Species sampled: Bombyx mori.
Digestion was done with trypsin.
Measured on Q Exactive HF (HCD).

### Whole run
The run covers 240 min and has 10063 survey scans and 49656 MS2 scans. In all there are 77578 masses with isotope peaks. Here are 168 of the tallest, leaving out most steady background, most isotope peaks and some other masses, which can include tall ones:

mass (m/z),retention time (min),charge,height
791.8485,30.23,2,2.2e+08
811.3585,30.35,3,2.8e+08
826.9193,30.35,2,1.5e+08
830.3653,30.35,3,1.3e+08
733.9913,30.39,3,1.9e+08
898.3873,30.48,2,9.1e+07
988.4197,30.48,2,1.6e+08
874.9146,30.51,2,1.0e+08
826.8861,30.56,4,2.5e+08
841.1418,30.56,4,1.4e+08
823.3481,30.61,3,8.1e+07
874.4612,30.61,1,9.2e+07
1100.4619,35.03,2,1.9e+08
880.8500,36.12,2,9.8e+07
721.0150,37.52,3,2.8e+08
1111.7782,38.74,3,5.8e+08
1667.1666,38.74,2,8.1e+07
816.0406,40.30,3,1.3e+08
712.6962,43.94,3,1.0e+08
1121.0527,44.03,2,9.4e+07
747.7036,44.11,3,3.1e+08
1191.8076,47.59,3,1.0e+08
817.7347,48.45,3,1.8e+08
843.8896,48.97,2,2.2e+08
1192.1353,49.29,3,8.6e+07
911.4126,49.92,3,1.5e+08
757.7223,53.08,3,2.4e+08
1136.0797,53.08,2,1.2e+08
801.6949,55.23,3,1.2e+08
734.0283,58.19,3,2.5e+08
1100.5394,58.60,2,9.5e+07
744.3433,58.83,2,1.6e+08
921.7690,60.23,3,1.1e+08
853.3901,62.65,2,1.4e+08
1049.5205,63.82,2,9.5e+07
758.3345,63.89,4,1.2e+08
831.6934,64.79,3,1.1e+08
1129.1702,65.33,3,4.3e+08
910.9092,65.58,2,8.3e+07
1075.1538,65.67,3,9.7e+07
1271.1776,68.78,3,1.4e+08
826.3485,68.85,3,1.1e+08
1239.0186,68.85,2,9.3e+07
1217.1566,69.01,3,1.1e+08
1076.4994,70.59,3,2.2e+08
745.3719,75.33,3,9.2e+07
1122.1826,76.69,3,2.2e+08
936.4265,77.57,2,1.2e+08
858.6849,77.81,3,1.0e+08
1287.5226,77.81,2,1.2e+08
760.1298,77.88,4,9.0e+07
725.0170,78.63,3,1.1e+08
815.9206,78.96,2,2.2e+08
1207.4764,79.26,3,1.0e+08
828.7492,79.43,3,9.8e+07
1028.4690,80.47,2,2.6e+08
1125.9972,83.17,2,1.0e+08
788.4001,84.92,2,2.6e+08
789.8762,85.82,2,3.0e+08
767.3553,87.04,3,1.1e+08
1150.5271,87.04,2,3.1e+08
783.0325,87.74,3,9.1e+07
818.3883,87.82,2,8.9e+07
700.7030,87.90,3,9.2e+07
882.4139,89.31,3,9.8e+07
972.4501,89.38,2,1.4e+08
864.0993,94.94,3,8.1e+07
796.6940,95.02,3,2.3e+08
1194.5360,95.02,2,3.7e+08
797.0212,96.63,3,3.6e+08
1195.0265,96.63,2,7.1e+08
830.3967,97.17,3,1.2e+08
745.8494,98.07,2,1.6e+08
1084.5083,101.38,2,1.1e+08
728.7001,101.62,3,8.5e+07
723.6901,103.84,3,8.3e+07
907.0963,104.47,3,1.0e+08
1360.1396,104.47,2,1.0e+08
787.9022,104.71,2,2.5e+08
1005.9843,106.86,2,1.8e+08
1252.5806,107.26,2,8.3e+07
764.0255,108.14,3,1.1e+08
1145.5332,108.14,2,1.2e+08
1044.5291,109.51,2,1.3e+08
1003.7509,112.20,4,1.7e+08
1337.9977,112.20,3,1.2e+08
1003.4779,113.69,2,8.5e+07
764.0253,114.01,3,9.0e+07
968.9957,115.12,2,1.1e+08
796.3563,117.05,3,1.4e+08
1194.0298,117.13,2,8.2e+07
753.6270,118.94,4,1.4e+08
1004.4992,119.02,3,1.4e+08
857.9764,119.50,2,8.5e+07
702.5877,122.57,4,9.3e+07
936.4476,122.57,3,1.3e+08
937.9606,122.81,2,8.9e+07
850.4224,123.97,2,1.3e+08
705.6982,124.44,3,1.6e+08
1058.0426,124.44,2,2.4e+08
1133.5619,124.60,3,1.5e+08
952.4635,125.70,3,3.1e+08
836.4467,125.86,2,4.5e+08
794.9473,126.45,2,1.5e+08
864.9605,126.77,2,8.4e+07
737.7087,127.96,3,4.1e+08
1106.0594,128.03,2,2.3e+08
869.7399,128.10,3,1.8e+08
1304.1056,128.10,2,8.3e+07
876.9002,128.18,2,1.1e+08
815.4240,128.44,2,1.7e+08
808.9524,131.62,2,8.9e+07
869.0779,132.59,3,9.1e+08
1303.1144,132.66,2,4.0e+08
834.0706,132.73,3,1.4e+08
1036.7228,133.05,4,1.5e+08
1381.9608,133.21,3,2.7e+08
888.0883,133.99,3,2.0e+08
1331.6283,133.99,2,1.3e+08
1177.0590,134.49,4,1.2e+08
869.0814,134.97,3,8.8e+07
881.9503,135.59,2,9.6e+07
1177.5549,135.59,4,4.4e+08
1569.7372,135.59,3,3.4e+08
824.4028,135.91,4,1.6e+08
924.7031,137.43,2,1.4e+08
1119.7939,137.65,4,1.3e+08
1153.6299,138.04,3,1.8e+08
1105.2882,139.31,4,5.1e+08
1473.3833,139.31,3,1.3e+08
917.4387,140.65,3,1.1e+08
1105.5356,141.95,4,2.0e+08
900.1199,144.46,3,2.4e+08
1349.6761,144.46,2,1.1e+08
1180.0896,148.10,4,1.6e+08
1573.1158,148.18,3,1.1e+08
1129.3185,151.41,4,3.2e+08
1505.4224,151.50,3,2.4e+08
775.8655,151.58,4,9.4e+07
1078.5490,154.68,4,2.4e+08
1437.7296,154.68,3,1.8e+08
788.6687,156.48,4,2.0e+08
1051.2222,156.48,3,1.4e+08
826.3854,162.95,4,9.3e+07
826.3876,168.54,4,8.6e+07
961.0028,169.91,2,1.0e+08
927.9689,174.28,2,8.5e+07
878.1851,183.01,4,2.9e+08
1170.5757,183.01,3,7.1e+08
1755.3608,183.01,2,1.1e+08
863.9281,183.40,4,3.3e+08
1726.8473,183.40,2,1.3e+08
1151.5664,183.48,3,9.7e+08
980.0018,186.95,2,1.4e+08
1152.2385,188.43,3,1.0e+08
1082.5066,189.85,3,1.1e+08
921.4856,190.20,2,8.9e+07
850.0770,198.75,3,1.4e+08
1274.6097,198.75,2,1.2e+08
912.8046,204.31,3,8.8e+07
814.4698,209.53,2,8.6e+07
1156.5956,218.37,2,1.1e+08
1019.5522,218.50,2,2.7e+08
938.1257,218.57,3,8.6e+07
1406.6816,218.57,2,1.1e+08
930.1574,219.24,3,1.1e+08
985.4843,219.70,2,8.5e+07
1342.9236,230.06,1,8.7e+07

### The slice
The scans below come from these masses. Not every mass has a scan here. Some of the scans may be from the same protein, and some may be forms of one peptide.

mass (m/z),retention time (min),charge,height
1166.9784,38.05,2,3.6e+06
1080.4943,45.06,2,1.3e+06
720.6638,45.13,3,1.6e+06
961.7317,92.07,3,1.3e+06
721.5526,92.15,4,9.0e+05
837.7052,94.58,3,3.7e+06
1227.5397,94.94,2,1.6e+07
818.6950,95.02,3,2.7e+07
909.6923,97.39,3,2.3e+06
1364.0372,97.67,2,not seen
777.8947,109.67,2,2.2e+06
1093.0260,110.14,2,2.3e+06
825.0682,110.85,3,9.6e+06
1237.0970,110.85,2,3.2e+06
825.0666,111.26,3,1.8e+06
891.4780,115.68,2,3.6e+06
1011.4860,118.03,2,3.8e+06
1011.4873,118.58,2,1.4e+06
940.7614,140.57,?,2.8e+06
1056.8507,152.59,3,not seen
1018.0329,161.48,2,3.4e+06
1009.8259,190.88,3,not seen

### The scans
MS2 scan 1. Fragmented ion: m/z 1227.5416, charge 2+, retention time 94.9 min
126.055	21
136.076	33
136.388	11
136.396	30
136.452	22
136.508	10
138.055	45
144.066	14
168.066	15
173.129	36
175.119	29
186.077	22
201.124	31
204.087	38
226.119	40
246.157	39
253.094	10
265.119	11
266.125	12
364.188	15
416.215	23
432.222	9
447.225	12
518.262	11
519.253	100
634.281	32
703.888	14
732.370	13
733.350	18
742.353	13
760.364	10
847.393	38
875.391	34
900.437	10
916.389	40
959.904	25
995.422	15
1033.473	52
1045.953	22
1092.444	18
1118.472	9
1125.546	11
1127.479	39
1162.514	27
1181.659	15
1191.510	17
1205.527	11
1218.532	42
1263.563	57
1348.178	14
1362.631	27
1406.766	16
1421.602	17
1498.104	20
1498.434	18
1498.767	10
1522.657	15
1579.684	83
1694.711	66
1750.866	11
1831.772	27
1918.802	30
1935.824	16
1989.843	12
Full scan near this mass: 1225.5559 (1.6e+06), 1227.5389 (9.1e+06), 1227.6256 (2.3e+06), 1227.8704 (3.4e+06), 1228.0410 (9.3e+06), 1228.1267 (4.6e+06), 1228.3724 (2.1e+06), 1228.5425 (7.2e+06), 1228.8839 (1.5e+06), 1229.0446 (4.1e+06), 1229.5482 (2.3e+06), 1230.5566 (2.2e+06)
Fragment assignments: [(519.253, "y5"), (1579.684, "y14"), (1694.711, "y15"), (1263.563, "y11"), (1033.473, "y9"), (1218.532, "p-H2O^2"), (916.389, "y16^2"), (1127.479, "y20^2"), (246.157, "y2"), (847.393, "y8"), (173.129, "a2"), (875.391, "b8"), (136.076, "immonium Y"), (634.281, "y6"), (201.124, "b2"), (1918.802, "y17"), (175.119, "y1"), (1362.631, "y12"), (1831.772, "y16"), (1162.514, "y10"), (959.904, "y17^2"), (1045.953, "y19^2"), (733.350, "y7"), (1092.444, "b10"), (1421.602, "b13"), (1191.510, "b11"), (1935.824, "b17"), (995.422, "y18^2"), (364.188, "b3"), (1522.657, "y13"), (742.353, "b7-H2O"), (732.370, "a7"), (1989.843, "y18"), (447.225, "b4-H2O"), (265.119, "internal YT"), (518.262, "b5-H2O"), (253.094, "internal HD"), (760.364, "b7"), (432.222, "y4"), (1118.472, "y20-H2O^2")]
Potential peptides:
- TVYTASHDGC[Carbamidomethyl]VTEWNVDSGEAR	99%
Protein: Actin-interacting protein 1 (A0A8R2AI39)

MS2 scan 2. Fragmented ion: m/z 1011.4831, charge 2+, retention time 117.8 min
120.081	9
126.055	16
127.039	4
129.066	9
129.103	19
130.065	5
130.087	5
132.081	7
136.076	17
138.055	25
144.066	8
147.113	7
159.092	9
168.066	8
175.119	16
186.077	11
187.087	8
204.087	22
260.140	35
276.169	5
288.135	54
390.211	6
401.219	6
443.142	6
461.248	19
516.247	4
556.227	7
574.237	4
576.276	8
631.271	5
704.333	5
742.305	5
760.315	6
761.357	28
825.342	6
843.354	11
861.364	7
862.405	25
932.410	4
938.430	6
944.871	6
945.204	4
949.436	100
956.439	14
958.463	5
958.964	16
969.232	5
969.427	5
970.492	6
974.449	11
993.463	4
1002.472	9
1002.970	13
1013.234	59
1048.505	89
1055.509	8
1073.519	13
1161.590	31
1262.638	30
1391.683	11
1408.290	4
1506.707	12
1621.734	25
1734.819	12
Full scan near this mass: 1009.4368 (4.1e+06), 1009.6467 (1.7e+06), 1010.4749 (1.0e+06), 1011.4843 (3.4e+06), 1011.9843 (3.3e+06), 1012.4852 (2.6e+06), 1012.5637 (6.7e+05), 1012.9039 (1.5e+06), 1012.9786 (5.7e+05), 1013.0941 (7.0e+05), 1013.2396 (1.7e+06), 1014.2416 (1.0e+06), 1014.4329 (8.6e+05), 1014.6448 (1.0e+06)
Fragment assignments: [(949.436, "y9"), (1048.505, "y10"), (288.135, "b2"), (260.140, "a2"), (1161.590, "y11"), (1262.638, "y12"), (761.357, "y7"), (862.405, "y8"), (1621.734, "y15"), (461.248, "y4"), (175.119, "y1"), (956.439, "b8-H2O"), (1073.519, "b9"), (1002.970, "p-NH3^2"), (1734.819, "y16"), (1506.707, "y14"), (843.354, "b7-H2O"), (974.449, "b8"), (1391.683, "y13"), (159.092, "immonium W"), (1002.472, "p-H2O^2"), (576.276, "y5"), (1055.509, "b9-H2O"), (861.364, "b7"), (760.315, "b6"), (401.219, "b3"), (390.211, "y3"), (742.305, "b6-H2O"), (276.169, "y2"), (704.333, "y6"), (631.271, "b5"), (932.410, "y9-NH3"), (516.247, "b4")]
Potential peptides:
- TWIDDETIVSTGQDANTR	99%
Protein: Actin-interacting protein 1 (A0A8R2AI39)

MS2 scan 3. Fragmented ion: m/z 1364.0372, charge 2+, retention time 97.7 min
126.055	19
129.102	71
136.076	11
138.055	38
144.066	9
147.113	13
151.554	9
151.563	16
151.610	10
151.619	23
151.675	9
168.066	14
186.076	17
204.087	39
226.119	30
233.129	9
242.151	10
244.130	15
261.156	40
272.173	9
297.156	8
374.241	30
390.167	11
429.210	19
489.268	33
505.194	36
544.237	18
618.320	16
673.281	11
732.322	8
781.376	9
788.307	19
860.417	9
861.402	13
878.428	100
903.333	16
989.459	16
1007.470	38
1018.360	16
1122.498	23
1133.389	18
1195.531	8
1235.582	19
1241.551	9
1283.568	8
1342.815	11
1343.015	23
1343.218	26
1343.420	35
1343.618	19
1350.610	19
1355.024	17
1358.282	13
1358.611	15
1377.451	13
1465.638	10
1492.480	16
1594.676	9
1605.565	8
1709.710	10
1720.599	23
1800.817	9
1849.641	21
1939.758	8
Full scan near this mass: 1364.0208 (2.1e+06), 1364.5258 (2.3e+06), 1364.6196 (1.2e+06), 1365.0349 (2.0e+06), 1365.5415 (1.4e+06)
Fragment assignments: [(878.428, "y7"), (129.102, "y1-H2O"), (261.156, "y2"), (1007.470, "y8"), (505.194, "internal DEPY"), (489.268, "y4"), (374.241, "y3"), (1720.599, "b15"), (1122.498, "y9"), (1849.641, "b16"), (1235.582, "y10"), (1350.610, "y11"), (788.307, "b7"), (429.210, "b4"), (544.237, "b5"), (1133.389, "b10"), (1355.024, "p-H2O^2"), (989.459, "y8-H2O"), (1018.360, "b9"), (1492.480, "b13"), (903.333, "b8"), (244.130, "y2-NH3"), (1377.451, "b12"), (147.113, "y1"), (861.402, "y7-NH3"), (673.281, "b6"), (136.076, "immonium Y"), (390.167, "internal EPY"), (1709.710, "y14"), (1465.638, "y12"), (1594.676, "y13"), (781.376, "y6"), (860.417, "y7-H2O"), (1939.758, "y16"), (732.322, "internal PYEDLN"), (297.156, "b3-NH3"), (1605.565, "b14")]
Potential peptides:
- ANKDDEDDDDEDDLDEPYEDLNK	99%
Protein: RNA helicase (100101216, A5JPM0)

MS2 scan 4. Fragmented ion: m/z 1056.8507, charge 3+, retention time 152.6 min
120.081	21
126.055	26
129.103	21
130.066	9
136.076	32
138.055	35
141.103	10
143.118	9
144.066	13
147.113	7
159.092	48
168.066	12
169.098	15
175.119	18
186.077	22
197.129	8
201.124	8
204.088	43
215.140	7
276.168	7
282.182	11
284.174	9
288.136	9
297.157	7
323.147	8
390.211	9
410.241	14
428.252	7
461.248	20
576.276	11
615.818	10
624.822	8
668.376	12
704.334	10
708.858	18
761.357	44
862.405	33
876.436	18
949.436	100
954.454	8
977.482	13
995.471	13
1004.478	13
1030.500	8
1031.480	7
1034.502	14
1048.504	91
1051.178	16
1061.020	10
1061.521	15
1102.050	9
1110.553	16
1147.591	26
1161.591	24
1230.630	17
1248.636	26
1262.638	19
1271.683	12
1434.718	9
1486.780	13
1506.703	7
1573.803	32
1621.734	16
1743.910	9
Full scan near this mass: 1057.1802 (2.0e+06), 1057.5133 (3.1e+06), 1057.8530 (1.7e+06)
Relative to scan 2, the neutral mass is about 1146.58 Da heavier. Recurring here: that scan's y7, y8, y9, y10, y11, y12, y14 and y15. Shifted by that mass: that scan's b2 to 1434.718 (b13 here).
Fragment assignments: [(949.436, "y9"), (1048.504, "y10"), (159.092, "immonium W"), (761.357, "y7"), (862.405, "y8"), (1147.591, "b11"), (1248.636, "b12"), (1161.591, "y11"), (461.248, "y4"), (1262.638, "y12"), (175.119, "y1"), (876.436, "b8"), (708.858, "b13-H2O^2"), (1230.630, "b12-H2O"), (1110.553, "b20^2"), (1621.734, "y15"), (1051.178, "p-NH3^3"), (1061.521, "b19^2+i"), (1034.502, "b10"), (995.471, "b18-H2O^2"), (1004.478, "b18^2"), (977.482, "b9"), (576.276, "y5"), (1061.020, "b19^2"), (615.818, "b12-H2O^2"), (704.334, "y6"), (1102.050, "b20-NH3^2"), (1434.718, "b13"), (288.136, "internal TW"), (390.211, "y3"), (323.147, "b3"), (1030.500, "y10-H2O"), (197.129, "internal IT-H2O"), (624.822, "b12^2"), (215.140, "internal IT"), (1031.480, "y10-NH3"), (1506.703, "y14"), (276.168, "y2")]
Potential peptides:
- NAHPQSQITGLTWIDDETIVSTGQDANTR	99%
Protein: Actin-interacting protein 1 (A0A8R2AI39)
Further peaks fit a co-eluting peptide: ISVAGISSQNVNYIAEAIHK, 2+, precursor 1057.57. Ions: y1 147.113, b2 201.124, y2 284.174, b5 428.252, y6 668.376, y11 1271.683, y14 1573.803, y16 1743.910

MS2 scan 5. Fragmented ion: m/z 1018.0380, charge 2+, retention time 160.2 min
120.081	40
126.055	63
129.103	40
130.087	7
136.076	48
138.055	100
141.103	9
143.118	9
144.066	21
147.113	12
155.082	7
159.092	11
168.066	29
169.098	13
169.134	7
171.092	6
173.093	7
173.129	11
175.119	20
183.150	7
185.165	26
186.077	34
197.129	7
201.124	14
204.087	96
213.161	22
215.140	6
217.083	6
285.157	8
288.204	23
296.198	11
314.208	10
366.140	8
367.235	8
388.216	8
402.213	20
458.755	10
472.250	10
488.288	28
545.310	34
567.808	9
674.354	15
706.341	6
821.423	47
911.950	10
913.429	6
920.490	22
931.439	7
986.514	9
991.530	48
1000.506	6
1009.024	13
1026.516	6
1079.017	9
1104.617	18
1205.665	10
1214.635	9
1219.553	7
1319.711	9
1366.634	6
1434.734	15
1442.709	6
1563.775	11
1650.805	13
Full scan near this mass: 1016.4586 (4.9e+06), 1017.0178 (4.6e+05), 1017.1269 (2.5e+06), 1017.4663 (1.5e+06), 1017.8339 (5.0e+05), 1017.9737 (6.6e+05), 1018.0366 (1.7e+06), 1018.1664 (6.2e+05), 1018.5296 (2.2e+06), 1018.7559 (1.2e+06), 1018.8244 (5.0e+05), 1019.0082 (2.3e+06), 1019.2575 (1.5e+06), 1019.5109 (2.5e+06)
Fragment assignments: [(991.530, "y9"), (821.423, "y7"), (129.103, "y1-H2O"), (120.081, "immonium F"), (545.310, "y5"), (488.288, "y4"), (185.165, "a2"), (920.490, "y8"), (213.161, "b2"), (1104.617, "y10"), (1434.734, "y13"), (674.354, "y6"), (1650.805, "y15"), (1009.024, "p-H2O^2"), (147.113, "y1"), (296.198, "b3-H2O"), (1563.775, "y14"), (1205.665, "y11"), (314.208, "b3"), (911.950, "y17^2"), (1319.711, "y12"), (1214.635, "b12"), (367.235, "b4-H2O"), (130.087, "y1-NH3"), (931.439, "b9"), (913.429, "b9-H2O"), (1026.516, "b10-H2O")]
Potential peptides:
- IVTASEDNTIAVFEGPPFK	99%
Protein: Actin-interacting protein 1 (A0A8R2AI39)

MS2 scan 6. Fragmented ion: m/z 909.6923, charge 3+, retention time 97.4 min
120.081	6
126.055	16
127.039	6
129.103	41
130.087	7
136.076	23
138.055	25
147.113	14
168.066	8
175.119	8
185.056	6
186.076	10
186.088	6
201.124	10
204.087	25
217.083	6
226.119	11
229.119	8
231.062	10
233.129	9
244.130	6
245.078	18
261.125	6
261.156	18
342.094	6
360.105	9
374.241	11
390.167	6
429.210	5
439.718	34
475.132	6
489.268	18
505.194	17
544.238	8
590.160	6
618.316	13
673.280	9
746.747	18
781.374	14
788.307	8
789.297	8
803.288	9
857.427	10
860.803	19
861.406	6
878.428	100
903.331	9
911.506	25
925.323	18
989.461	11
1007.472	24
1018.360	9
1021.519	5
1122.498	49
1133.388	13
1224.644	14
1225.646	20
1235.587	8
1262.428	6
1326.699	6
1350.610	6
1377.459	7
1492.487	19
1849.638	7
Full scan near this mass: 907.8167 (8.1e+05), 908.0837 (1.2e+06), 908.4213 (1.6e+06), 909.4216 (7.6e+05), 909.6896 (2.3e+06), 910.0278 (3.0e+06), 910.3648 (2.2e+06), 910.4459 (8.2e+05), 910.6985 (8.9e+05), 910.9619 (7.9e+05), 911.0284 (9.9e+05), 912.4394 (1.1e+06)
The same neutral mass as scan 3, at another charge and at about the same time. Recurring here: scan 3's y3, y4, y6, y7, y8, y9, y10 and y11.
Fragment assignments: [(878.428, "y7"), (1122.498, "y9"), (129.103, "y1-H2O"), (439.718, "y7^2"), (1007.472, "y8"), (136.076, "immonium Y"), (1492.487, "b13"), (860.803, "b15^2"), (925.323, "b16^2"), (261.156, "y2"), (245.078, "internal DE"), (746.747, "b13^2"), (489.268, "y4"), (505.194, "internal DEPY"), (781.374, "y6"), (147.113, "y1"), (618.316, "y5"), (1133.388, "b10"), (374.241, "y3"), (989.461, "y8-H2O"), (201.124, "internal DL-CO"), (231.062, "internal DD"), (233.129, "internal PY-CO"), (803.288, "b14^2"), (673.280, "b6"), (903.331, "b8"), (1018.360, "b9"), (360.105, "internal DDE"), (544.238, "b5"), (788.307, "b7"), (229.119, "internal DL"), (1235.587, "y10"), (130.087, "y1-NH3"), (1849.638, "b16"), (1377.459, "b12"), (217.083, "internal DE-CO"), (186.088, "b2"), (475.132, "internal DDED"), (342.094, "internal DDE-H2O"), (1262.428, "b11"), (244.130, "y2-NH3"), (390.167, "internal EPY"), (261.125, "internal PY"), (861.406, "y7-NH3"), (1350.610, "y11"), (429.210, "b4")]
Potential peptides:
- ANKDDEDDDDEDDLDEPYEDLNK	99%
Protein: RNA helicase (100101216, A5JPM0)

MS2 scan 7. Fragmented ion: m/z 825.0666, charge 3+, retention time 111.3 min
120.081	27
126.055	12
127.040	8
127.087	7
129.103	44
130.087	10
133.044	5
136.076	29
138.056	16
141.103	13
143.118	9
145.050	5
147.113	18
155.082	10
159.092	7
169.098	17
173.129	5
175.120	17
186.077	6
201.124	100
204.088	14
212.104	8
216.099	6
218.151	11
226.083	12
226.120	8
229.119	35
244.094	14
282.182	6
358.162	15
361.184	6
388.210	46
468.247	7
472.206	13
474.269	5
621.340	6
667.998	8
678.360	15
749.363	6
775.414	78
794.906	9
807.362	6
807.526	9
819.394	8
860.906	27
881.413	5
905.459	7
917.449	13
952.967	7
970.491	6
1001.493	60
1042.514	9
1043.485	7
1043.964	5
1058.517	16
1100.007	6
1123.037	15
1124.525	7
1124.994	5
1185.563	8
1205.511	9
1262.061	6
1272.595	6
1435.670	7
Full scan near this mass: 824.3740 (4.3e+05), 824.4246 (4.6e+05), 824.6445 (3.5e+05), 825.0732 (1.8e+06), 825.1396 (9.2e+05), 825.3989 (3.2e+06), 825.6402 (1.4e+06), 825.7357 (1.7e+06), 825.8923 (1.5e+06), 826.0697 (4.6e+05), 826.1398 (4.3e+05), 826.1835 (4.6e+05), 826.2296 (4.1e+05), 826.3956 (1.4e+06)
Fragment assignments: [(201.124, "a2"), (1001.493, "y18^2"), (129.103, "y1-H2O"), (229.119, "b2"), (136.076, "immonium Y"), (860.906, "y15^2"), (147.113, "y1"), (169.098, "internal PA"), (1058.517, "y19^2"), (358.162, "b3"), (1123.037, "y20^2"), (244.094, "internal EN"), (917.449, "y16^2"), (141.103, "internal PA-CO"), (472.206, "b4"), (226.083, "internal EN-H2O"), (218.151, "y2"), (130.087, "y1-NH3"), (1042.514, "y9"), (212.104, "internal NP"), (819.394, "p-NH3^3"), (468.247, "internal PAIAD"), (952.967, "y17^2"), (1435.670, "y12"), (905.459, "y8"), (1272.595, "y11"), (282.182, "internal PAI"), (216.099, "internal EN-CO"), (133.044, "immonium C(cam)")]
Potential peptides:
- DIENPAIADVYTEHSC[Carbamidomethyl]QVNVAK	99%
Protein: Actin-interacting protein 1 (A0A8R2AI39)

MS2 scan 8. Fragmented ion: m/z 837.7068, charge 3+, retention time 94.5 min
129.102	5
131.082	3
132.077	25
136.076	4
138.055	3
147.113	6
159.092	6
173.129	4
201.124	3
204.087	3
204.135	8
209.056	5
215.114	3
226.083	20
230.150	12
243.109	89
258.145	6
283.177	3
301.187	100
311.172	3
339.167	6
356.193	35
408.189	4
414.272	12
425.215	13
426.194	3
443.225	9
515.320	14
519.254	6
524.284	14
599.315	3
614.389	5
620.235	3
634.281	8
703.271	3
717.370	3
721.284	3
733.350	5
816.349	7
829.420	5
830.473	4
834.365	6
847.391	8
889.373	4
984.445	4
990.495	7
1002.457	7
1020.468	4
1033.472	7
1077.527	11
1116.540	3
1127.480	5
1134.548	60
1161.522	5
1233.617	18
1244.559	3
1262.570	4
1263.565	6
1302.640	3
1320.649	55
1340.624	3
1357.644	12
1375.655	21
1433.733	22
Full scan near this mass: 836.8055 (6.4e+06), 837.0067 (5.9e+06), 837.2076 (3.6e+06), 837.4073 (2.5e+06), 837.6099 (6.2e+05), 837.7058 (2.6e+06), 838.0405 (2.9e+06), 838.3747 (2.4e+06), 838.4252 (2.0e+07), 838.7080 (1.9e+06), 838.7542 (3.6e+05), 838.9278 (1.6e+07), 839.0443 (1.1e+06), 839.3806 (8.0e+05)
Fragment assignments: [(230.150, "a2"), (634.281, "y6"), (847.391, "y8"), (1033.472, "y9"), (159.092, "immonium W"), (519.254, "y5"), (258.145, "b2"), (1263.565, "y11"), (733.350, "y7"), (1127.480, "y20^2"), (136.076, "immonium Y"), (131.082, "a1")]
Potential peptides:
- [Carbamidomethyl]-TVYTASHDGC[Carbamidomethyl]VTEWNVDSGEAR	40%
Protein: Actin-interacting protein 1 (A0A8R2AI39), if the peptide is right

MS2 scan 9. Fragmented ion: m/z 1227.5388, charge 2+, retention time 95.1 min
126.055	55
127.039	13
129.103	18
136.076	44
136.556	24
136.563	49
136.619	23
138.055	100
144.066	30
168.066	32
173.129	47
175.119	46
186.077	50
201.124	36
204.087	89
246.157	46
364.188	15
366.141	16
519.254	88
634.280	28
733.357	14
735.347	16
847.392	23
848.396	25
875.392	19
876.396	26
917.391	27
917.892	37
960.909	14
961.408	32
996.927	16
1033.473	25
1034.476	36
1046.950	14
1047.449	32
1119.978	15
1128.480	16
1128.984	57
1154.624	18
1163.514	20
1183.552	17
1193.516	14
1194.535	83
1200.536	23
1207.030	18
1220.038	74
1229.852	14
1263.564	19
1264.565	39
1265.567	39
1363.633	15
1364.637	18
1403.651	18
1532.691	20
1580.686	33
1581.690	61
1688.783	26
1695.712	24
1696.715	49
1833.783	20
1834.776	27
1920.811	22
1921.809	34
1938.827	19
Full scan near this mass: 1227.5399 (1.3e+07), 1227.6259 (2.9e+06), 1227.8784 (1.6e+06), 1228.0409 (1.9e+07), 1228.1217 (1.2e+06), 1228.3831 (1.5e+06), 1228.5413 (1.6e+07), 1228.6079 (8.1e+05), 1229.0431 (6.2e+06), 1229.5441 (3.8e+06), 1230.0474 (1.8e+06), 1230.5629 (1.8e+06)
The same precursor as scan 1 and at about the same time. Shared peaks include that scan's b8, y1, y2, y5, y6, y8, y9 and y11.
Fragment assignments: [(519.254, "y5"), (173.129, "a2"), (246.157, "y2"), (175.119, "y1"), (136.076, "immonium Y"), (201.124, "b2"), (634.280, "y6"), (1033.473, "y9"), (847.392, "y8"), (1263.564, "y11"), (875.392, "b8"), (364.188, "b3")]
Potential peptides:
- TVYTASHDGC[Carbamidomethyl]VTEWNVDSGEAR	99%
Protein: Actin-interacting protein 1 (A0A8R2AI39)

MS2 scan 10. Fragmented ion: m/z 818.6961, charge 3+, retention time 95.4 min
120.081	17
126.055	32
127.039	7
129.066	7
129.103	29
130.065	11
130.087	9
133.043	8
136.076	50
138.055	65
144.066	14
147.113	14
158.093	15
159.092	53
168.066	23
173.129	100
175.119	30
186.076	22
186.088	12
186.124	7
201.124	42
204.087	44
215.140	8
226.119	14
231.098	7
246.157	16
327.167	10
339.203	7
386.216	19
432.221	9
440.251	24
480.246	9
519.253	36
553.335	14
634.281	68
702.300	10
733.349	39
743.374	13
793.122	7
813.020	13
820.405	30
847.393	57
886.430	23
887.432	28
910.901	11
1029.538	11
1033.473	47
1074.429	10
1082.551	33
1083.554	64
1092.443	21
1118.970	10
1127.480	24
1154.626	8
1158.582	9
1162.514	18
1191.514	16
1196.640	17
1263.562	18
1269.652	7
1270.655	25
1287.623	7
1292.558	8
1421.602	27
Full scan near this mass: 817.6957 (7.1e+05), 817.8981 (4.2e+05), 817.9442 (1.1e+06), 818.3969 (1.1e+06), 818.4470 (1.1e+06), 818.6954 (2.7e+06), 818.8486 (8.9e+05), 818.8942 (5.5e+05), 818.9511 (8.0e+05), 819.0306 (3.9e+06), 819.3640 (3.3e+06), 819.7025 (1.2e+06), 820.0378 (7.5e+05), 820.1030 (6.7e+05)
Same neutral mass as scan 1, in a different charge state. Recurring here: scan 1's y5, y6, y7, y8, y9, y10, y11 and y20^2.
Fragment assignments: [(173.129, "a2"), (634.281, "y6"), (847.393, "y8"), (159.092, "immonium W"), (136.076, "immonium Y"), (1033.473, "y9"), (201.124, "b2"), (733.349, "y7"), (519.253, "y5"), (175.119, "y1"), (1421.602, "b13"), (1127.480, "y20^2"), (1092.443, "b10"), (1263.562, "y11"), (1162.514, "y10"), (1191.514, "b11"), (246.157, "y2"), (158.093, "y1-NH3"), (813.020, "p-NH3^3"), (910.901, "b16^2"), (702.300, "b13-H2O^2"), (1074.429, "b10-H2O"), (1118.970, "y20-NH3^2"), (432.221, "y4"), (133.043, "immonium C(cam)"), (1292.558, "b12"), (231.098, "internal TE")]
Potential peptides:
- TVYTASHDGC[Carbamidomethyl]VTEWNVDSGEAR	99%
Protein: Actin-interacting protein 1 (A0A8R2AI39)

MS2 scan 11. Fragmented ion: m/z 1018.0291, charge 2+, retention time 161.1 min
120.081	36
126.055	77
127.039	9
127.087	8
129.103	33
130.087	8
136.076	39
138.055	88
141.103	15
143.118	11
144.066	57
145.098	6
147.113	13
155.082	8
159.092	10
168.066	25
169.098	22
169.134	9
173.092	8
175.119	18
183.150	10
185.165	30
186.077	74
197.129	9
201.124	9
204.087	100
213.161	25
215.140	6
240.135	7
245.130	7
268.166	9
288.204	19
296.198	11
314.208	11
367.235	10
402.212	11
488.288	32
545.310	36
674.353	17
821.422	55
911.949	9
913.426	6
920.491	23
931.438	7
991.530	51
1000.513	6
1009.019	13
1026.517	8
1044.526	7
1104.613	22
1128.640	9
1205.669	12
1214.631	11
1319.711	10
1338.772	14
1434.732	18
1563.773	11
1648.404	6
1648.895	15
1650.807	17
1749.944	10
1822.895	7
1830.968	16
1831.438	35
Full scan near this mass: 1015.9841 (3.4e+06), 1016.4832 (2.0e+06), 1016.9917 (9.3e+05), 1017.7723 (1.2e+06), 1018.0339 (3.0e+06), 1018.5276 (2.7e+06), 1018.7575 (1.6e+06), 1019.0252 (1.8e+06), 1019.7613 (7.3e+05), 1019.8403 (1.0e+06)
The same precursor as scan 5. Shared peaks include scan 5's y9, y10, y11, y12, y13, y14, y15 and y17^2.
Fragment assignments: [(821.422, "y7"), (991.530, "y9"), (545.310, "y5"), (120.081, "immonium F"), (129.103, "y1-H2O"), (488.288, "y4"), (185.165, "a2"), (213.161, "b2"), (920.491, "y8"), (1104.613, "y10"), (1434.732, "y13"), (674.353, "y6"), (1650.807, "y15"), (147.113, "y1"), (1009.019, "p-H2O^2"), (1205.669, "y11"), (314.208, "b3"), (296.198, "b3-H2O"), (1214.631, "b12"), (1563.773, "y14"), (367.235, "b4-H2O"), (1319.711, "y12"), (911.949, "y17^2"), (130.087, "y1-NH3"), (1026.517, "b10-H2O"), (1044.526, "b10"), (1822.895, "y17"), (931.438, "b9"), (913.426, "b9-H2O")]
Potential peptides:
- IVTASEDNTIAVFEGPPFK	99%
Protein: Actin-interacting protein 1 (A0A8R2AI39)

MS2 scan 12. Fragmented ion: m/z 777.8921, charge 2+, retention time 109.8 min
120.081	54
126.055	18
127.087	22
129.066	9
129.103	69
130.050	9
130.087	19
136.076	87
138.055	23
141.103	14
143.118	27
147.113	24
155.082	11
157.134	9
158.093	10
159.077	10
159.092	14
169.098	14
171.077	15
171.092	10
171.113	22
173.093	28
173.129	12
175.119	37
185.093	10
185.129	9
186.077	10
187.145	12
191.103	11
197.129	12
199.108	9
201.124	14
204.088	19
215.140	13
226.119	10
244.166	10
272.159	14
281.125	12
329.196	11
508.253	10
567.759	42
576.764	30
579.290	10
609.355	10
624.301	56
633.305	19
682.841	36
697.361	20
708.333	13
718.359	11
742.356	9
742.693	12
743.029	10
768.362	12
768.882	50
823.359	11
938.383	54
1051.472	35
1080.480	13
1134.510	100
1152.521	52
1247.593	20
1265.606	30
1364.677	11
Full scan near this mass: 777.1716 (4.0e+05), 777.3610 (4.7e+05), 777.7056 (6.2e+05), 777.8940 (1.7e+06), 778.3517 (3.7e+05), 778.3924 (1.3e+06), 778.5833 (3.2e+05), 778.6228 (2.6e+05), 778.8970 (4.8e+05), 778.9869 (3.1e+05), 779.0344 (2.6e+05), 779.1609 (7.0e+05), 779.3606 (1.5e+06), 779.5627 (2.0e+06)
Fragment assignments: [(1134.510, "b11-H2O"), (624.301, "b12-H2O^2"), (938.383, "b9"), (1152.521, "b11"), (768.882, "p-H2O^2"), (567.759, "b11-H2O^2"), (682.841, "b13^2"), (1051.472, "b10"), (1265.606, "b12"), (576.764, "b11^2"), (173.093, "y2-H2O"), (143.118, "internal VA-CO"), (171.113, "internal VA"), (1247.593, "b12-H2O"), (633.305, "b12^2"), (272.159, "a3"), (708.333, "b7"), (215.140, "internal IT"), (197.129, "internal IT-H2O"), (187.145, "internal IT-CO"), (718.359, "b14^2"), (823.359, "b8"), (1364.677, "b13"), (191.103, "y2"), (579.290, "b6"), (508.253, "b5"), (157.134, "a2"), (185.129, "b2")]
Potential peptides:
- ALDHAAEDDITIVAT	99%
Protein: Actin-interacting protein 1 (A0A8R2AI39)

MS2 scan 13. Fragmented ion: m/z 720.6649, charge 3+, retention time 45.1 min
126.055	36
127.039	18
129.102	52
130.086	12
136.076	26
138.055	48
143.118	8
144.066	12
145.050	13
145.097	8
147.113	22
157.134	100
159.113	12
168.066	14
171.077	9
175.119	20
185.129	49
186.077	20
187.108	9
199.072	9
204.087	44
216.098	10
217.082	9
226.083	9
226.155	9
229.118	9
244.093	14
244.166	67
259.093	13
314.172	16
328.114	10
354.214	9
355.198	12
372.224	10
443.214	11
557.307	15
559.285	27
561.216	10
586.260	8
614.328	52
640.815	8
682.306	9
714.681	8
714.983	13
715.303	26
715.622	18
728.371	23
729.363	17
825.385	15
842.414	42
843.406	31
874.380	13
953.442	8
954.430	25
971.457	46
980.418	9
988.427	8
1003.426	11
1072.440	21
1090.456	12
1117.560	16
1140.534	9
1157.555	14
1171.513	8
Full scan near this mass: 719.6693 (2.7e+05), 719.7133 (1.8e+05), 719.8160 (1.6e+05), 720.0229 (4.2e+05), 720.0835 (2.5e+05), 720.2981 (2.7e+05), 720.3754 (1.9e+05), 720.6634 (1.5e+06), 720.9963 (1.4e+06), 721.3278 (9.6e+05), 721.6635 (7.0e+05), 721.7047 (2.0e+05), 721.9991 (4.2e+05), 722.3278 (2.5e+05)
Fragment assignments: [(157.134, "a2"), (244.166, "y2"), (614.328, "y6"), (129.102, "y1-H2O"), (185.129, "b2"), (971.457, "y9"), (842.414, "y8"), (954.430, "y9-NH3"), (728.371, "y7"), (147.113, "y1"), (1072.440, "b10-H2O"), (314.172, "b3"), (825.385, "y8-NH3"), (557.307, "y5"), (1157.555, "y11"), (244.093, "internal NE"), (874.380, "b8"), (259.093, "internal EE"), (714.983, "p-NH3^3"), (355.198, "y3-NH3"), (130.086, "y1-NH3"), (1090.456, "b10"), (159.113, "internal SV-CO"), (443.214, "b4"), (1003.426, "b9"), (216.098, "internal TN"), (372.224, "y3"), (199.072, "internal ES-H2O"), (226.083, "internal NE-H2O"), (354.214, "y3-H2O"), (226.155, "y2-H2O"), (1140.534, "y11-NH3"), (187.108, "internal SV"), (229.118, "internal VE"), (217.082, "internal ES"), (1171.513, "b11-H2O"), (988.427, "y18^2"), (953.442, "y9-H2O")]
Potential peptides:
- AIEESTNEESVENNGGQQPK	99%
Protein: RNA helicase (100101216, A5JPM0)

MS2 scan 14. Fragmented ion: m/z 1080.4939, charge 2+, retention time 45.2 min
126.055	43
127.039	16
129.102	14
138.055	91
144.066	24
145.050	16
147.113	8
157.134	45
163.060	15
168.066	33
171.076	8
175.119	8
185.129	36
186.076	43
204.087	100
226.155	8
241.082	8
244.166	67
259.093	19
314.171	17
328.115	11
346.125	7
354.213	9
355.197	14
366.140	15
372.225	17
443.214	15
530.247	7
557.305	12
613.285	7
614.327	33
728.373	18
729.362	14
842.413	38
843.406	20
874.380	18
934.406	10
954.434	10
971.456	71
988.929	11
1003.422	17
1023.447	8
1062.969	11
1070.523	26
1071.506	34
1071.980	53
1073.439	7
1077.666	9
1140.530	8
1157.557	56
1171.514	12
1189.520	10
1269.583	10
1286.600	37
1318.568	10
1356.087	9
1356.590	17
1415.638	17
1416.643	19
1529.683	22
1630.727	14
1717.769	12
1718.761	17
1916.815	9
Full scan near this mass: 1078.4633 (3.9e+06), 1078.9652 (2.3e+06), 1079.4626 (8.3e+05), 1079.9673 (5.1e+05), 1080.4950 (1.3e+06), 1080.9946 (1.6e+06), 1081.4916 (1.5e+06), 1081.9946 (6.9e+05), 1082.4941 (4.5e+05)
The same neutral mass as scan 13, at another charge and at about the same time. The peaks in common include that scan's y2, y3, y5, y6, y7, y8, y9 and y11.
Fragment assignments: [(971.456, "y9"), (244.166, "y2"), (1157.557, "y11"), (1071.980, "p-NH3^2"), (157.134, "a2"), (842.413, "y8"), (1286.600, "y12"), (185.129, "b2"), (614.327, "y6"), (1070.523, "y10"), (1529.683, "y14"), (1416.643, "y13+i"), (259.093, "internal EE"), (874.380, "b8"), (728.373, "y7"), (314.171, "b3"), (372.225, "y3"), (1003.422, "b9"), (1415.638, "y13"), (1718.761, "y16+i"), (443.214, "b4"), (355.197, "y3-NH3"), (129.102, "y1-H2O"), (1630.727, "y15"), (1171.514, "b11-H2O"), (557.305, "y5"), (1717.769, "y16"), (328.115, "internal EES-H2O"), (1269.583, "y12-NH3"), (1189.520, "b11"), (954.434, "y9-NH3"), (1318.568, "b12"), (1916.815, "b18"), (354.213, "y3-H2O"), (226.155, "y2-H2O"), (241.082, "internal EE-H2O"), (147.113, "y1"), (1140.530, "y11-NH3"), (613.285, "b6-H2O"), (346.125, "internal EES"), (530.247, "b5")]
Potential peptides:
- AIEESTNEESVENNGGQQPK	99%
Protein: RNA helicase (100101216, A5JPM0)

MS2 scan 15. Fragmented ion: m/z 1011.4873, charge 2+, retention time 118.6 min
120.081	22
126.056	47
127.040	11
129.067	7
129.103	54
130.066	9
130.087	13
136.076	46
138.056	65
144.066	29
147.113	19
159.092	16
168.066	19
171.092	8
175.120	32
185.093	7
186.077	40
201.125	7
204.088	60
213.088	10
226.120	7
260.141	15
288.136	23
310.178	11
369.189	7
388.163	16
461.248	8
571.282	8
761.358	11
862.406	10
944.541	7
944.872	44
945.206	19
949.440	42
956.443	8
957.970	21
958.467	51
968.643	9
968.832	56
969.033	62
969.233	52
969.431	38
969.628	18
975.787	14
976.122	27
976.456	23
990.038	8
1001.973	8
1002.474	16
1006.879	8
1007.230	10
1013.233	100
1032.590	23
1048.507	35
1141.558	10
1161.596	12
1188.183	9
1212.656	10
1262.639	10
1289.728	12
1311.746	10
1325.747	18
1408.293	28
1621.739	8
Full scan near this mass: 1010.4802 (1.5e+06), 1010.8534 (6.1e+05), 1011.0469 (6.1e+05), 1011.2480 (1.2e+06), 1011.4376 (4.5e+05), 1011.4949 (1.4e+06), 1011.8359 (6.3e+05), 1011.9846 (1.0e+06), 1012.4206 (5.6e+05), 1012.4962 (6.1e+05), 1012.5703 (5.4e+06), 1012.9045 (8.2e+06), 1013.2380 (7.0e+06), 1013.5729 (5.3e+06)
The same precursor as scan 2. The peaks in common include scan 2's y4, y7, y8, y9, y10, y11, y12 and y15.
Fragment assignments: [(949.440, "y9"), (1048.507, "y10"), (175.120, "y1"), (288.136, "b2"), (1002.474, "p-H2O^2"), (159.092, "immonium W"), (260.141, "a2"), (1161.596, "y11"), (761.358, "y7"), (1262.639, "y12"), (862.406, "y8"), (461.248, "y4"), (956.443, "b8-H2O"), (1621.739, "y15")]
Potential peptides:
- TWIDDETIVSTGQDANTR	99%
Protein: Actin-interacting protein 1 (A0A8R2AI39)

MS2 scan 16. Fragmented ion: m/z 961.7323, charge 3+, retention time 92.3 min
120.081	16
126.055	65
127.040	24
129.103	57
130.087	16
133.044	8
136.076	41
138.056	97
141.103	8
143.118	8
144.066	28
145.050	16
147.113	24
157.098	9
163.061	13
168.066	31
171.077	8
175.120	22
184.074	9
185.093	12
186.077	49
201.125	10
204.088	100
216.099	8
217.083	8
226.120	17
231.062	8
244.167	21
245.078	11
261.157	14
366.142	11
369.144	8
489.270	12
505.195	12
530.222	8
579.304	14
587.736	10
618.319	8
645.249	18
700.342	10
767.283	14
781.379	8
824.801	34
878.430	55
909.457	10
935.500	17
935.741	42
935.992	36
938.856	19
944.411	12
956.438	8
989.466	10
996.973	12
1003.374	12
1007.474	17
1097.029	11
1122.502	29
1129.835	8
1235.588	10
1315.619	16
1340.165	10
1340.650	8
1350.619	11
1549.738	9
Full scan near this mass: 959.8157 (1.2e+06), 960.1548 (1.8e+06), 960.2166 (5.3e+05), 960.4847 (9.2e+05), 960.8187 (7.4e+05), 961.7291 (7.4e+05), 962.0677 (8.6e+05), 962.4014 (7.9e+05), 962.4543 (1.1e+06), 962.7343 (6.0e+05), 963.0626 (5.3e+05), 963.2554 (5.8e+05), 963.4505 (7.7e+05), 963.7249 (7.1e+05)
Compared with scan 3, this peptide measures about 156.12 Da heavier. Recurring here: that scan's y2, y4, y6, y7, y8, y9, y10 and y11. Moved by the same mass: that scan's b5 to 700.342 (b6 here), b7 to 944.411 (b8 here).
Fragment assignments: [(129.103, "y1-H2O"), (878.430, "y7"), (136.076, "immonium Y"), (824.801, "b14^2"), (1122.502, "y9"), (147.113, "y1"), (938.856, "b16^2"), (645.249, "b11^2"), (1007.474, "y8"), (130.087, "y1-NH3"), (767.283, "b13^2"), (261.157, "y2"), (489.270, "y4"), (1003.374, "b17^2"), (944.411, "b8"), (505.195, "internal DEPY"), (1350.619, "y11"), (989.466, "y8-H2O"), (587.736, "b10^2"), (700.342, "b6"), (1235.588, "y10"), (618.319, "y5"), (530.222, "b9^2"), (781.379, "y6")]
Potential peptides:
- RANKDDEDDDDEDDLDEPYEDLNK	99%
Protein: RNA helicase (100101216, A5JPM0)

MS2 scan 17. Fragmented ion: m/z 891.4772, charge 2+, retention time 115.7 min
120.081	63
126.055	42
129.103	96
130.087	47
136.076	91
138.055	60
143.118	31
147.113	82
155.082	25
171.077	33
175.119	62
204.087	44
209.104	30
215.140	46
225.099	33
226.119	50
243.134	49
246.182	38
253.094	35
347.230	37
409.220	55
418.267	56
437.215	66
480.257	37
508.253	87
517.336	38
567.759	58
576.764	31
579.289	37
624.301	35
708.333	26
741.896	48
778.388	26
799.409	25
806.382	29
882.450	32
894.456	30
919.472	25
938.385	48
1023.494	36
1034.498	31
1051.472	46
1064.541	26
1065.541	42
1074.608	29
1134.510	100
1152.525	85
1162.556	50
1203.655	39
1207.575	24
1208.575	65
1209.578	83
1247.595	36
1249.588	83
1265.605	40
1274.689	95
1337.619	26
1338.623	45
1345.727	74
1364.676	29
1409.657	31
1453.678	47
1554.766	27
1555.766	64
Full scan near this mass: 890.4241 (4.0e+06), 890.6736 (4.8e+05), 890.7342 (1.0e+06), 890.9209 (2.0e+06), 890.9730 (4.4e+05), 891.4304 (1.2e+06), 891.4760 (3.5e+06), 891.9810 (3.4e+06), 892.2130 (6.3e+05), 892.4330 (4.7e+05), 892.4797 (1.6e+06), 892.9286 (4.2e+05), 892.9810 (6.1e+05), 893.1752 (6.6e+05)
Compared with scan 12, the neutral mass is about 227.17 Da heavier. Recurring here: that scan's b6, b7, b9, b10, b11, b11^2, b12 and b13. Shifted by that mass: scan 12's y2 to 418.267 (y4 here).
Fragment assignments: [(1134.510, "b11-H2O"), (129.103, "y1-H2O"), (1274.689, "y12"), (508.253, "b5"), (1152.525, "b11"), (147.113, "y1"), (1345.727, "y13"), (437.215, "b4"), (567.759, "b11-H2O^2"), (418.267, "y4"), (409.220, "a4"), (741.896, "y14^2"), (938.385, "b9"), (130.087, "y1-NH3"), (215.140, "internal IT"), (1051.472, "b10"), (1265.605, "b12"), (1203.655, "y11"), (246.182, "y2"), (517.336, "y5"), (347.230, "y3"), (480.257, "a5"), (579.289, "b6"), (1247.595, "b12-H2O"), (253.094, "internal DH"), (624.301, "b12-H2O^2"), (225.099, "internal DH-CO"), (576.764, "b11^2"), (209.104, "internal HA"), (1074.608, "y10"), (1364.676, "b13"), (708.333, "b7"), (799.409, "y15^2")]
Potential peptides:
- ALDHAAEDDITIVATVK	99%
Protein: Actin-interacting protein 1 (A0A8R2AI39)

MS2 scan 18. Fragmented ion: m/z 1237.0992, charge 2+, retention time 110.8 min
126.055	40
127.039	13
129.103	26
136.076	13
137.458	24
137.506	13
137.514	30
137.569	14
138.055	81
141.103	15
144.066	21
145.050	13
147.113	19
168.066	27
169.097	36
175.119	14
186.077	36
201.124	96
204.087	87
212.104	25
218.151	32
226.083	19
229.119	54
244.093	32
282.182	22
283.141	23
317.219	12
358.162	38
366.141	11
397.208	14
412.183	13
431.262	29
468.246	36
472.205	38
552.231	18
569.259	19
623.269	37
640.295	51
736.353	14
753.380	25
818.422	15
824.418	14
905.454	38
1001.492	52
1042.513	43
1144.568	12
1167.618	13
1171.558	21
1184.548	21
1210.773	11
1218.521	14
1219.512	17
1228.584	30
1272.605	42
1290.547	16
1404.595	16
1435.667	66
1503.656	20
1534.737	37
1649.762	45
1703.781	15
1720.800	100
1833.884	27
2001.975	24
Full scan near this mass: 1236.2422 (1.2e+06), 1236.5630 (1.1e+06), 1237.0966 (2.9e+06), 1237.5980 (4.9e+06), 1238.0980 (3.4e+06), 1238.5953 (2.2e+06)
The same neutral mass as scan 7, in a different charge state and at about the same time. Recurring here: that scan's b4, y1, y2, y8, y9, y11, y12 and y18^2.
Fragment assignments: [(1720.800, "y15"), (201.124, "a2"), (1435.667, "y12"), (229.119, "b2"), (1001.492, "y18^2"), (640.295, "b6"), (1649.762, "y14"), (1042.513, "y9"), (1272.605, "y11"), (358.162, "b3"), (472.205, "b4"), (905.454, "y8"), (1534.737, "y13"), (623.269, "b6-NH3"), (468.246, "internal PAIAD"), (169.097, "internal PA"), (244.093, "internal EN"), (218.151, "y2"), (1228.584, "p-NH3^2"), (431.262, "y4"), (1833.884, "y16"), (129.103, "y1-H2O"), (212.104, "internal NP"), (753.380, "b7"), (2001.975, "y18"), (283.141, "internal NPA"), (282.182, "internal PAI"), (1184.548, "b11-NH3"), (1171.558, "y10"), (147.113, "y1"), (226.083, "internal EN-H2O"), (569.259, "b5"), (552.231, "b5-NH3"), (818.422, "y7"), (1703.781, "y15-NH3"), (141.103, "internal PA-CO"), (736.353, "b7-NH3"), (824.418, "b8"), (136.076, "immonium Y"), (412.183, "internal ENPA"), (317.219, "y3")]
Potential peptides:
- DIENPAIADVYTEHSC[Carbamidomethyl]QVNVAK	99%
Protein: Actin-interacting protein 1 (A0A8R2AI39)

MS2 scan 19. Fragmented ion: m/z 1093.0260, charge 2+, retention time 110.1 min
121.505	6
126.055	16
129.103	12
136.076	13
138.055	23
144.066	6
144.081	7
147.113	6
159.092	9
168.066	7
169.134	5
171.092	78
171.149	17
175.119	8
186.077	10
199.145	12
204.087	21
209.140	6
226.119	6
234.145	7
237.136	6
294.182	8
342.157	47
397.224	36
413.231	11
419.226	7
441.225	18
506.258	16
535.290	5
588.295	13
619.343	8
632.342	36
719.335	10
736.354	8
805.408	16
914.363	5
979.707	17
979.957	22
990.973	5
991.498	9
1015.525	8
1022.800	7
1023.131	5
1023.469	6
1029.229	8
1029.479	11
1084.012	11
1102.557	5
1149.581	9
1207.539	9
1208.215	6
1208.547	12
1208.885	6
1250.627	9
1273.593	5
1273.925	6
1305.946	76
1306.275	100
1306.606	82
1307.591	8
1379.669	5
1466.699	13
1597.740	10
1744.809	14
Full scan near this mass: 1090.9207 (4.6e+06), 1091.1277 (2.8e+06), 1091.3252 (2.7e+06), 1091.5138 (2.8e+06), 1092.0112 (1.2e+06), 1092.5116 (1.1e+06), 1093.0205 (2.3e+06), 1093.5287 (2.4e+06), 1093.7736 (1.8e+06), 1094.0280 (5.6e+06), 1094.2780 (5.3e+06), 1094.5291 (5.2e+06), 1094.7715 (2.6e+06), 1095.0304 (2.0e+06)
Fragment assignments: [(342.157, "b3"), (441.225, "b4"), (805.408, "y8"), (506.258, "y5"), (1744.809, "y17"), (1466.699, "y15"), (588.295, "b5"), (129.103, "y1-H2O"), (413.231, "a4"), (1084.012, "p-H2O^2"), (719.335, "b6"), (1597.740, "y16"), (1250.627, "y13"), (1149.581, "y12"), (619.343, "y6"), (419.226, "y4"), (234.145, "y2"), (147.113, "y1"), (990.973, "y19^2"), (1379.669, "y14")]
Potential peptides:
- FGHVFMSETGTSVGEISGQSK	99%
Protein: Actin-interacting protein 1 (A0A8R2AI39)

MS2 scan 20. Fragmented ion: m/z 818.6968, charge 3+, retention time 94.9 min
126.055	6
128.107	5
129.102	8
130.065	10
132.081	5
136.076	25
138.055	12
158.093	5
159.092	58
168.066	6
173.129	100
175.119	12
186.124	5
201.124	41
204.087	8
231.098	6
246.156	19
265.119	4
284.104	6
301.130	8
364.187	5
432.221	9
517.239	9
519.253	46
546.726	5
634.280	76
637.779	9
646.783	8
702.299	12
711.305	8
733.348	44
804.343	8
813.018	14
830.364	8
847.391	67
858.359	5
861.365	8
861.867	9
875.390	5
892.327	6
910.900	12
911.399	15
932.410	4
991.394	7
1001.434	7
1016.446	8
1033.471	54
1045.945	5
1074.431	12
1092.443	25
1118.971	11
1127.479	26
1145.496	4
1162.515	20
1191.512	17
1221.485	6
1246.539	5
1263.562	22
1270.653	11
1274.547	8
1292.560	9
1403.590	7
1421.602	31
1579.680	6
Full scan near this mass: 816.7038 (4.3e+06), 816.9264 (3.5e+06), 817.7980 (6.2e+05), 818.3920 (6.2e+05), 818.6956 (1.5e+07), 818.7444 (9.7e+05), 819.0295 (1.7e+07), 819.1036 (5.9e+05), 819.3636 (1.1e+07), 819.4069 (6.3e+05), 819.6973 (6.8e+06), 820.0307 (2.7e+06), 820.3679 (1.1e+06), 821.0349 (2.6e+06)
Same neutral mass as scan 1, in a different charge state and at about the same time. Recurring here: that scan's y7, y8, y9, y10, y11, y14, y19^2 and y20^2.
Fragment assignments: [(173.129, "a2"), (634.280, "y6"), (847.391, "y8"), (159.092, "immonium W"), (1033.471, "y9"), (519.253, "y5"), (733.348, "y7"), (201.124, "b2"), (1421.602, "b13"), (1127.479, "y20^2"), (1092.443, "b10"), (136.076, "immonium Y"), (1263.562, "y11"), (1162.515, "y10"), (246.156, "y2"), (1191.512, "b11"), (911.399, "b16^2+i"), (813.018, "p-NH3^3"), (175.119, "y1"), (1074.431, "b10-H2O"), (702.299, "b13-H2O^2"), (910.900, "b16^2"), (1118.971, "y20-NH3^2"), (432.221, "y4"), (861.867, "b15^2+i"), (517.239, "y9^2"), (1292.560, "b12"), (637.779, "b12-H2O^2"), (804.343, "b14^2"), (711.305, "b13^2"), (301.130, "internal WN"), (1274.547, "b12-H2O"), (861.365, "b15^2"), (830.364, "y8-NH3"), (1016.446, "y9-NH3"), (646.783, "b12^2"), (1403.590, "b13-H2O"), (231.098, "internal TE"), (1579.680, "y14"), (1045.945, "y19^2"), (364.187, "b3"), (546.726, "b10^2"), (875.390, "b8"), (1246.539, "y11-NH3"), (158.093, "y1-NH3"), (265.119, "internal YT"), (1145.496, "y10-NH3"), (932.410, "b9")]
Potential peptides:
- TVYTASHDGC[Carbamidomethyl]VTEWNVDSGEAR	99%
Protein: Actin-interacting protein 1 (A0A8R2AI39)

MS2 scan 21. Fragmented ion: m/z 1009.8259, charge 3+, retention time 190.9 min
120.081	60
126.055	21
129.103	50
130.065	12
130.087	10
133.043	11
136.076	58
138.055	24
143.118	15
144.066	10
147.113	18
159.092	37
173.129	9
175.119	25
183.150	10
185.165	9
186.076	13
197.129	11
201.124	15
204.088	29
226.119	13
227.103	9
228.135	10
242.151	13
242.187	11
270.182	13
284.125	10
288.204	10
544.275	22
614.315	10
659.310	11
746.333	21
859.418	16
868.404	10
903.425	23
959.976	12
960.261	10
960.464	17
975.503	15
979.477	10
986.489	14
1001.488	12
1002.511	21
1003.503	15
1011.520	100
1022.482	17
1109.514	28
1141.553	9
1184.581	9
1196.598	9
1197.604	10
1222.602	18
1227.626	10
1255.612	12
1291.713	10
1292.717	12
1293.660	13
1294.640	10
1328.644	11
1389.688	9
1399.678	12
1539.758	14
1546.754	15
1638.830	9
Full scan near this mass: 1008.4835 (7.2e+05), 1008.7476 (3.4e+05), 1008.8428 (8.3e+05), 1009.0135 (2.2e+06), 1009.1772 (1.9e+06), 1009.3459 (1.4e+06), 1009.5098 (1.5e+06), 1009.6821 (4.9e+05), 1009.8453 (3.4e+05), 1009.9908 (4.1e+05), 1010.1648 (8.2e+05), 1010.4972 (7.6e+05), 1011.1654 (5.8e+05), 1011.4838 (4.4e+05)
Fragment assignments: [(136.076, "immonium Y"), (129.103, "y1-H2O"), (159.092, "immonium W"), (1109.514, "y10"), (544.275, "y5"), (746.333, "y7"), (1002.511, "b9"), (1222.602, "y11"), (147.113, "y1"), (1022.482, "y9"), (859.418, "y8"), (133.043, "immonium C(cam)"), (130.087, "y1-NH3"), (1141.553, "b20^2")]
Potential peptides:
- LLHHTDADVLSDAC[Carbamidomethyl]WALSYLSDGPNEK	90%
Protein: Importin subunit alpha (101739355, A0A8R2HPH5)

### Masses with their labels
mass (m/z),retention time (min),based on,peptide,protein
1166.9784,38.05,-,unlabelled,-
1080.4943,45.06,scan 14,AIEESTNEESVENNGGQQPK,RNA helicase (A5JPM0)
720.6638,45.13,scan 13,AIEESTNEESVENNGGQQPK,RNA helicase (A5JPM0)
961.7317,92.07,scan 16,RANKDDEDDDDEDDLDEPYEDLNK,RNA helicase (A5JPM0)
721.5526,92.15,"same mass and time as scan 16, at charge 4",RANKDDEDDDDEDDLDEPYEDLNK,RNA helicase (A5JPM0)
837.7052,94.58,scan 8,[Carbamidomethyl]-TVYTASHDGC[Carbamidomethyl]VTEWNVDSGEAR (only a guess),"Actin-interacting protein 1 (A0A8R2AI39), if the peptide is right"
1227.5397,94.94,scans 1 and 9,TVYTASHDGC[Carbamidomethyl]VTEWNVDSGEAR,Actin-interacting protein 1 (A0A8R2AI39)
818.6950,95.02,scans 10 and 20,TVYTASHDGC[Carbamidomethyl]VTEWNVDSGEAR,Actin-interacting protein 1 (A0A8R2AI39)
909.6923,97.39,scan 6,ANKDDEDDDDEDDLDEPYEDLNK,RNA helicase (A5JPM0)
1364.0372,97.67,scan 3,ANKDDEDDDDEDDLDEPYEDLNK,RNA helicase (A5JPM0)
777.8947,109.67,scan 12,ALDHAAEDDITIVAT,Actin-interacting protein 1 (A0A8R2AI39)
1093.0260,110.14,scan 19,FGHVFMSETGTSVGEISGQSK,Actin-interacting protein 1 (A0A8R2AI39)
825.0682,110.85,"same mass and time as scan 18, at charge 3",DIENPAIADVYTEHSC[Carbamidomethyl]QVNVAK,Actin-interacting protein 1 (A0A8R2AI39)
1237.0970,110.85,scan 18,DIENPAIADVYTEHSC[Carbamidomethyl]QVNVAK,Actin-interacting protein 1 (A0A8R2AI39)
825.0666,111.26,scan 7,DIENPAIADVYTEHSC[Carbamidomethyl]QVNVAK,Actin-interacting protein 1 (A0A8R2AI39)
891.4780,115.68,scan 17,ALDHAAEDDITIVATVK,Actin-interacting protein 1 (A0A8R2AI39)
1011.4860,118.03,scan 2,TWIDDETIVSTGQDANTR,Actin-interacting protein 1 (A0A8R2AI39)
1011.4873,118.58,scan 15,TWIDDETIVSTGQDANTR,Actin-interacting protein 1 (A0A8R2AI39)
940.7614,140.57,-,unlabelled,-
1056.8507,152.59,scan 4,NAHPQSQITGLTWIDDETIVSTGQDANTR,Actin-interacting protein 1 (A0A8R2AI39)
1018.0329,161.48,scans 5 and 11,IVTASEDNTIAVFEGPPFK,Actin-interacting protein 1 (A0A8R2AI39)
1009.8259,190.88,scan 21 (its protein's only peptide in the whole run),LLHHTDADVLSDAC[Carbamidomethyl]WALSYLSDGPNEK,Importin subunit alpha (A0A8R2HPH5) (rests on one peptide)

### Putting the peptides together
- Scans 1, 2, 4, 5, 7, 9, 10, 11, 12, 15, 17, 18, 19 and 20: 8 peptides of Actin-interacting protein 1 (A0A8R2AI39). These scans cover residues 44-65, 127-147, 162-180, 333-354, 412-428 and 570-598 of its 605 residues. Scan 8 may belong here too.
- Scans 3, 6, 13, 14 and 16: 3 peptides of RNA helicase (100101216, A5JPM0). These scans cover residues 87-106 and 591-614 of its 1308 residues.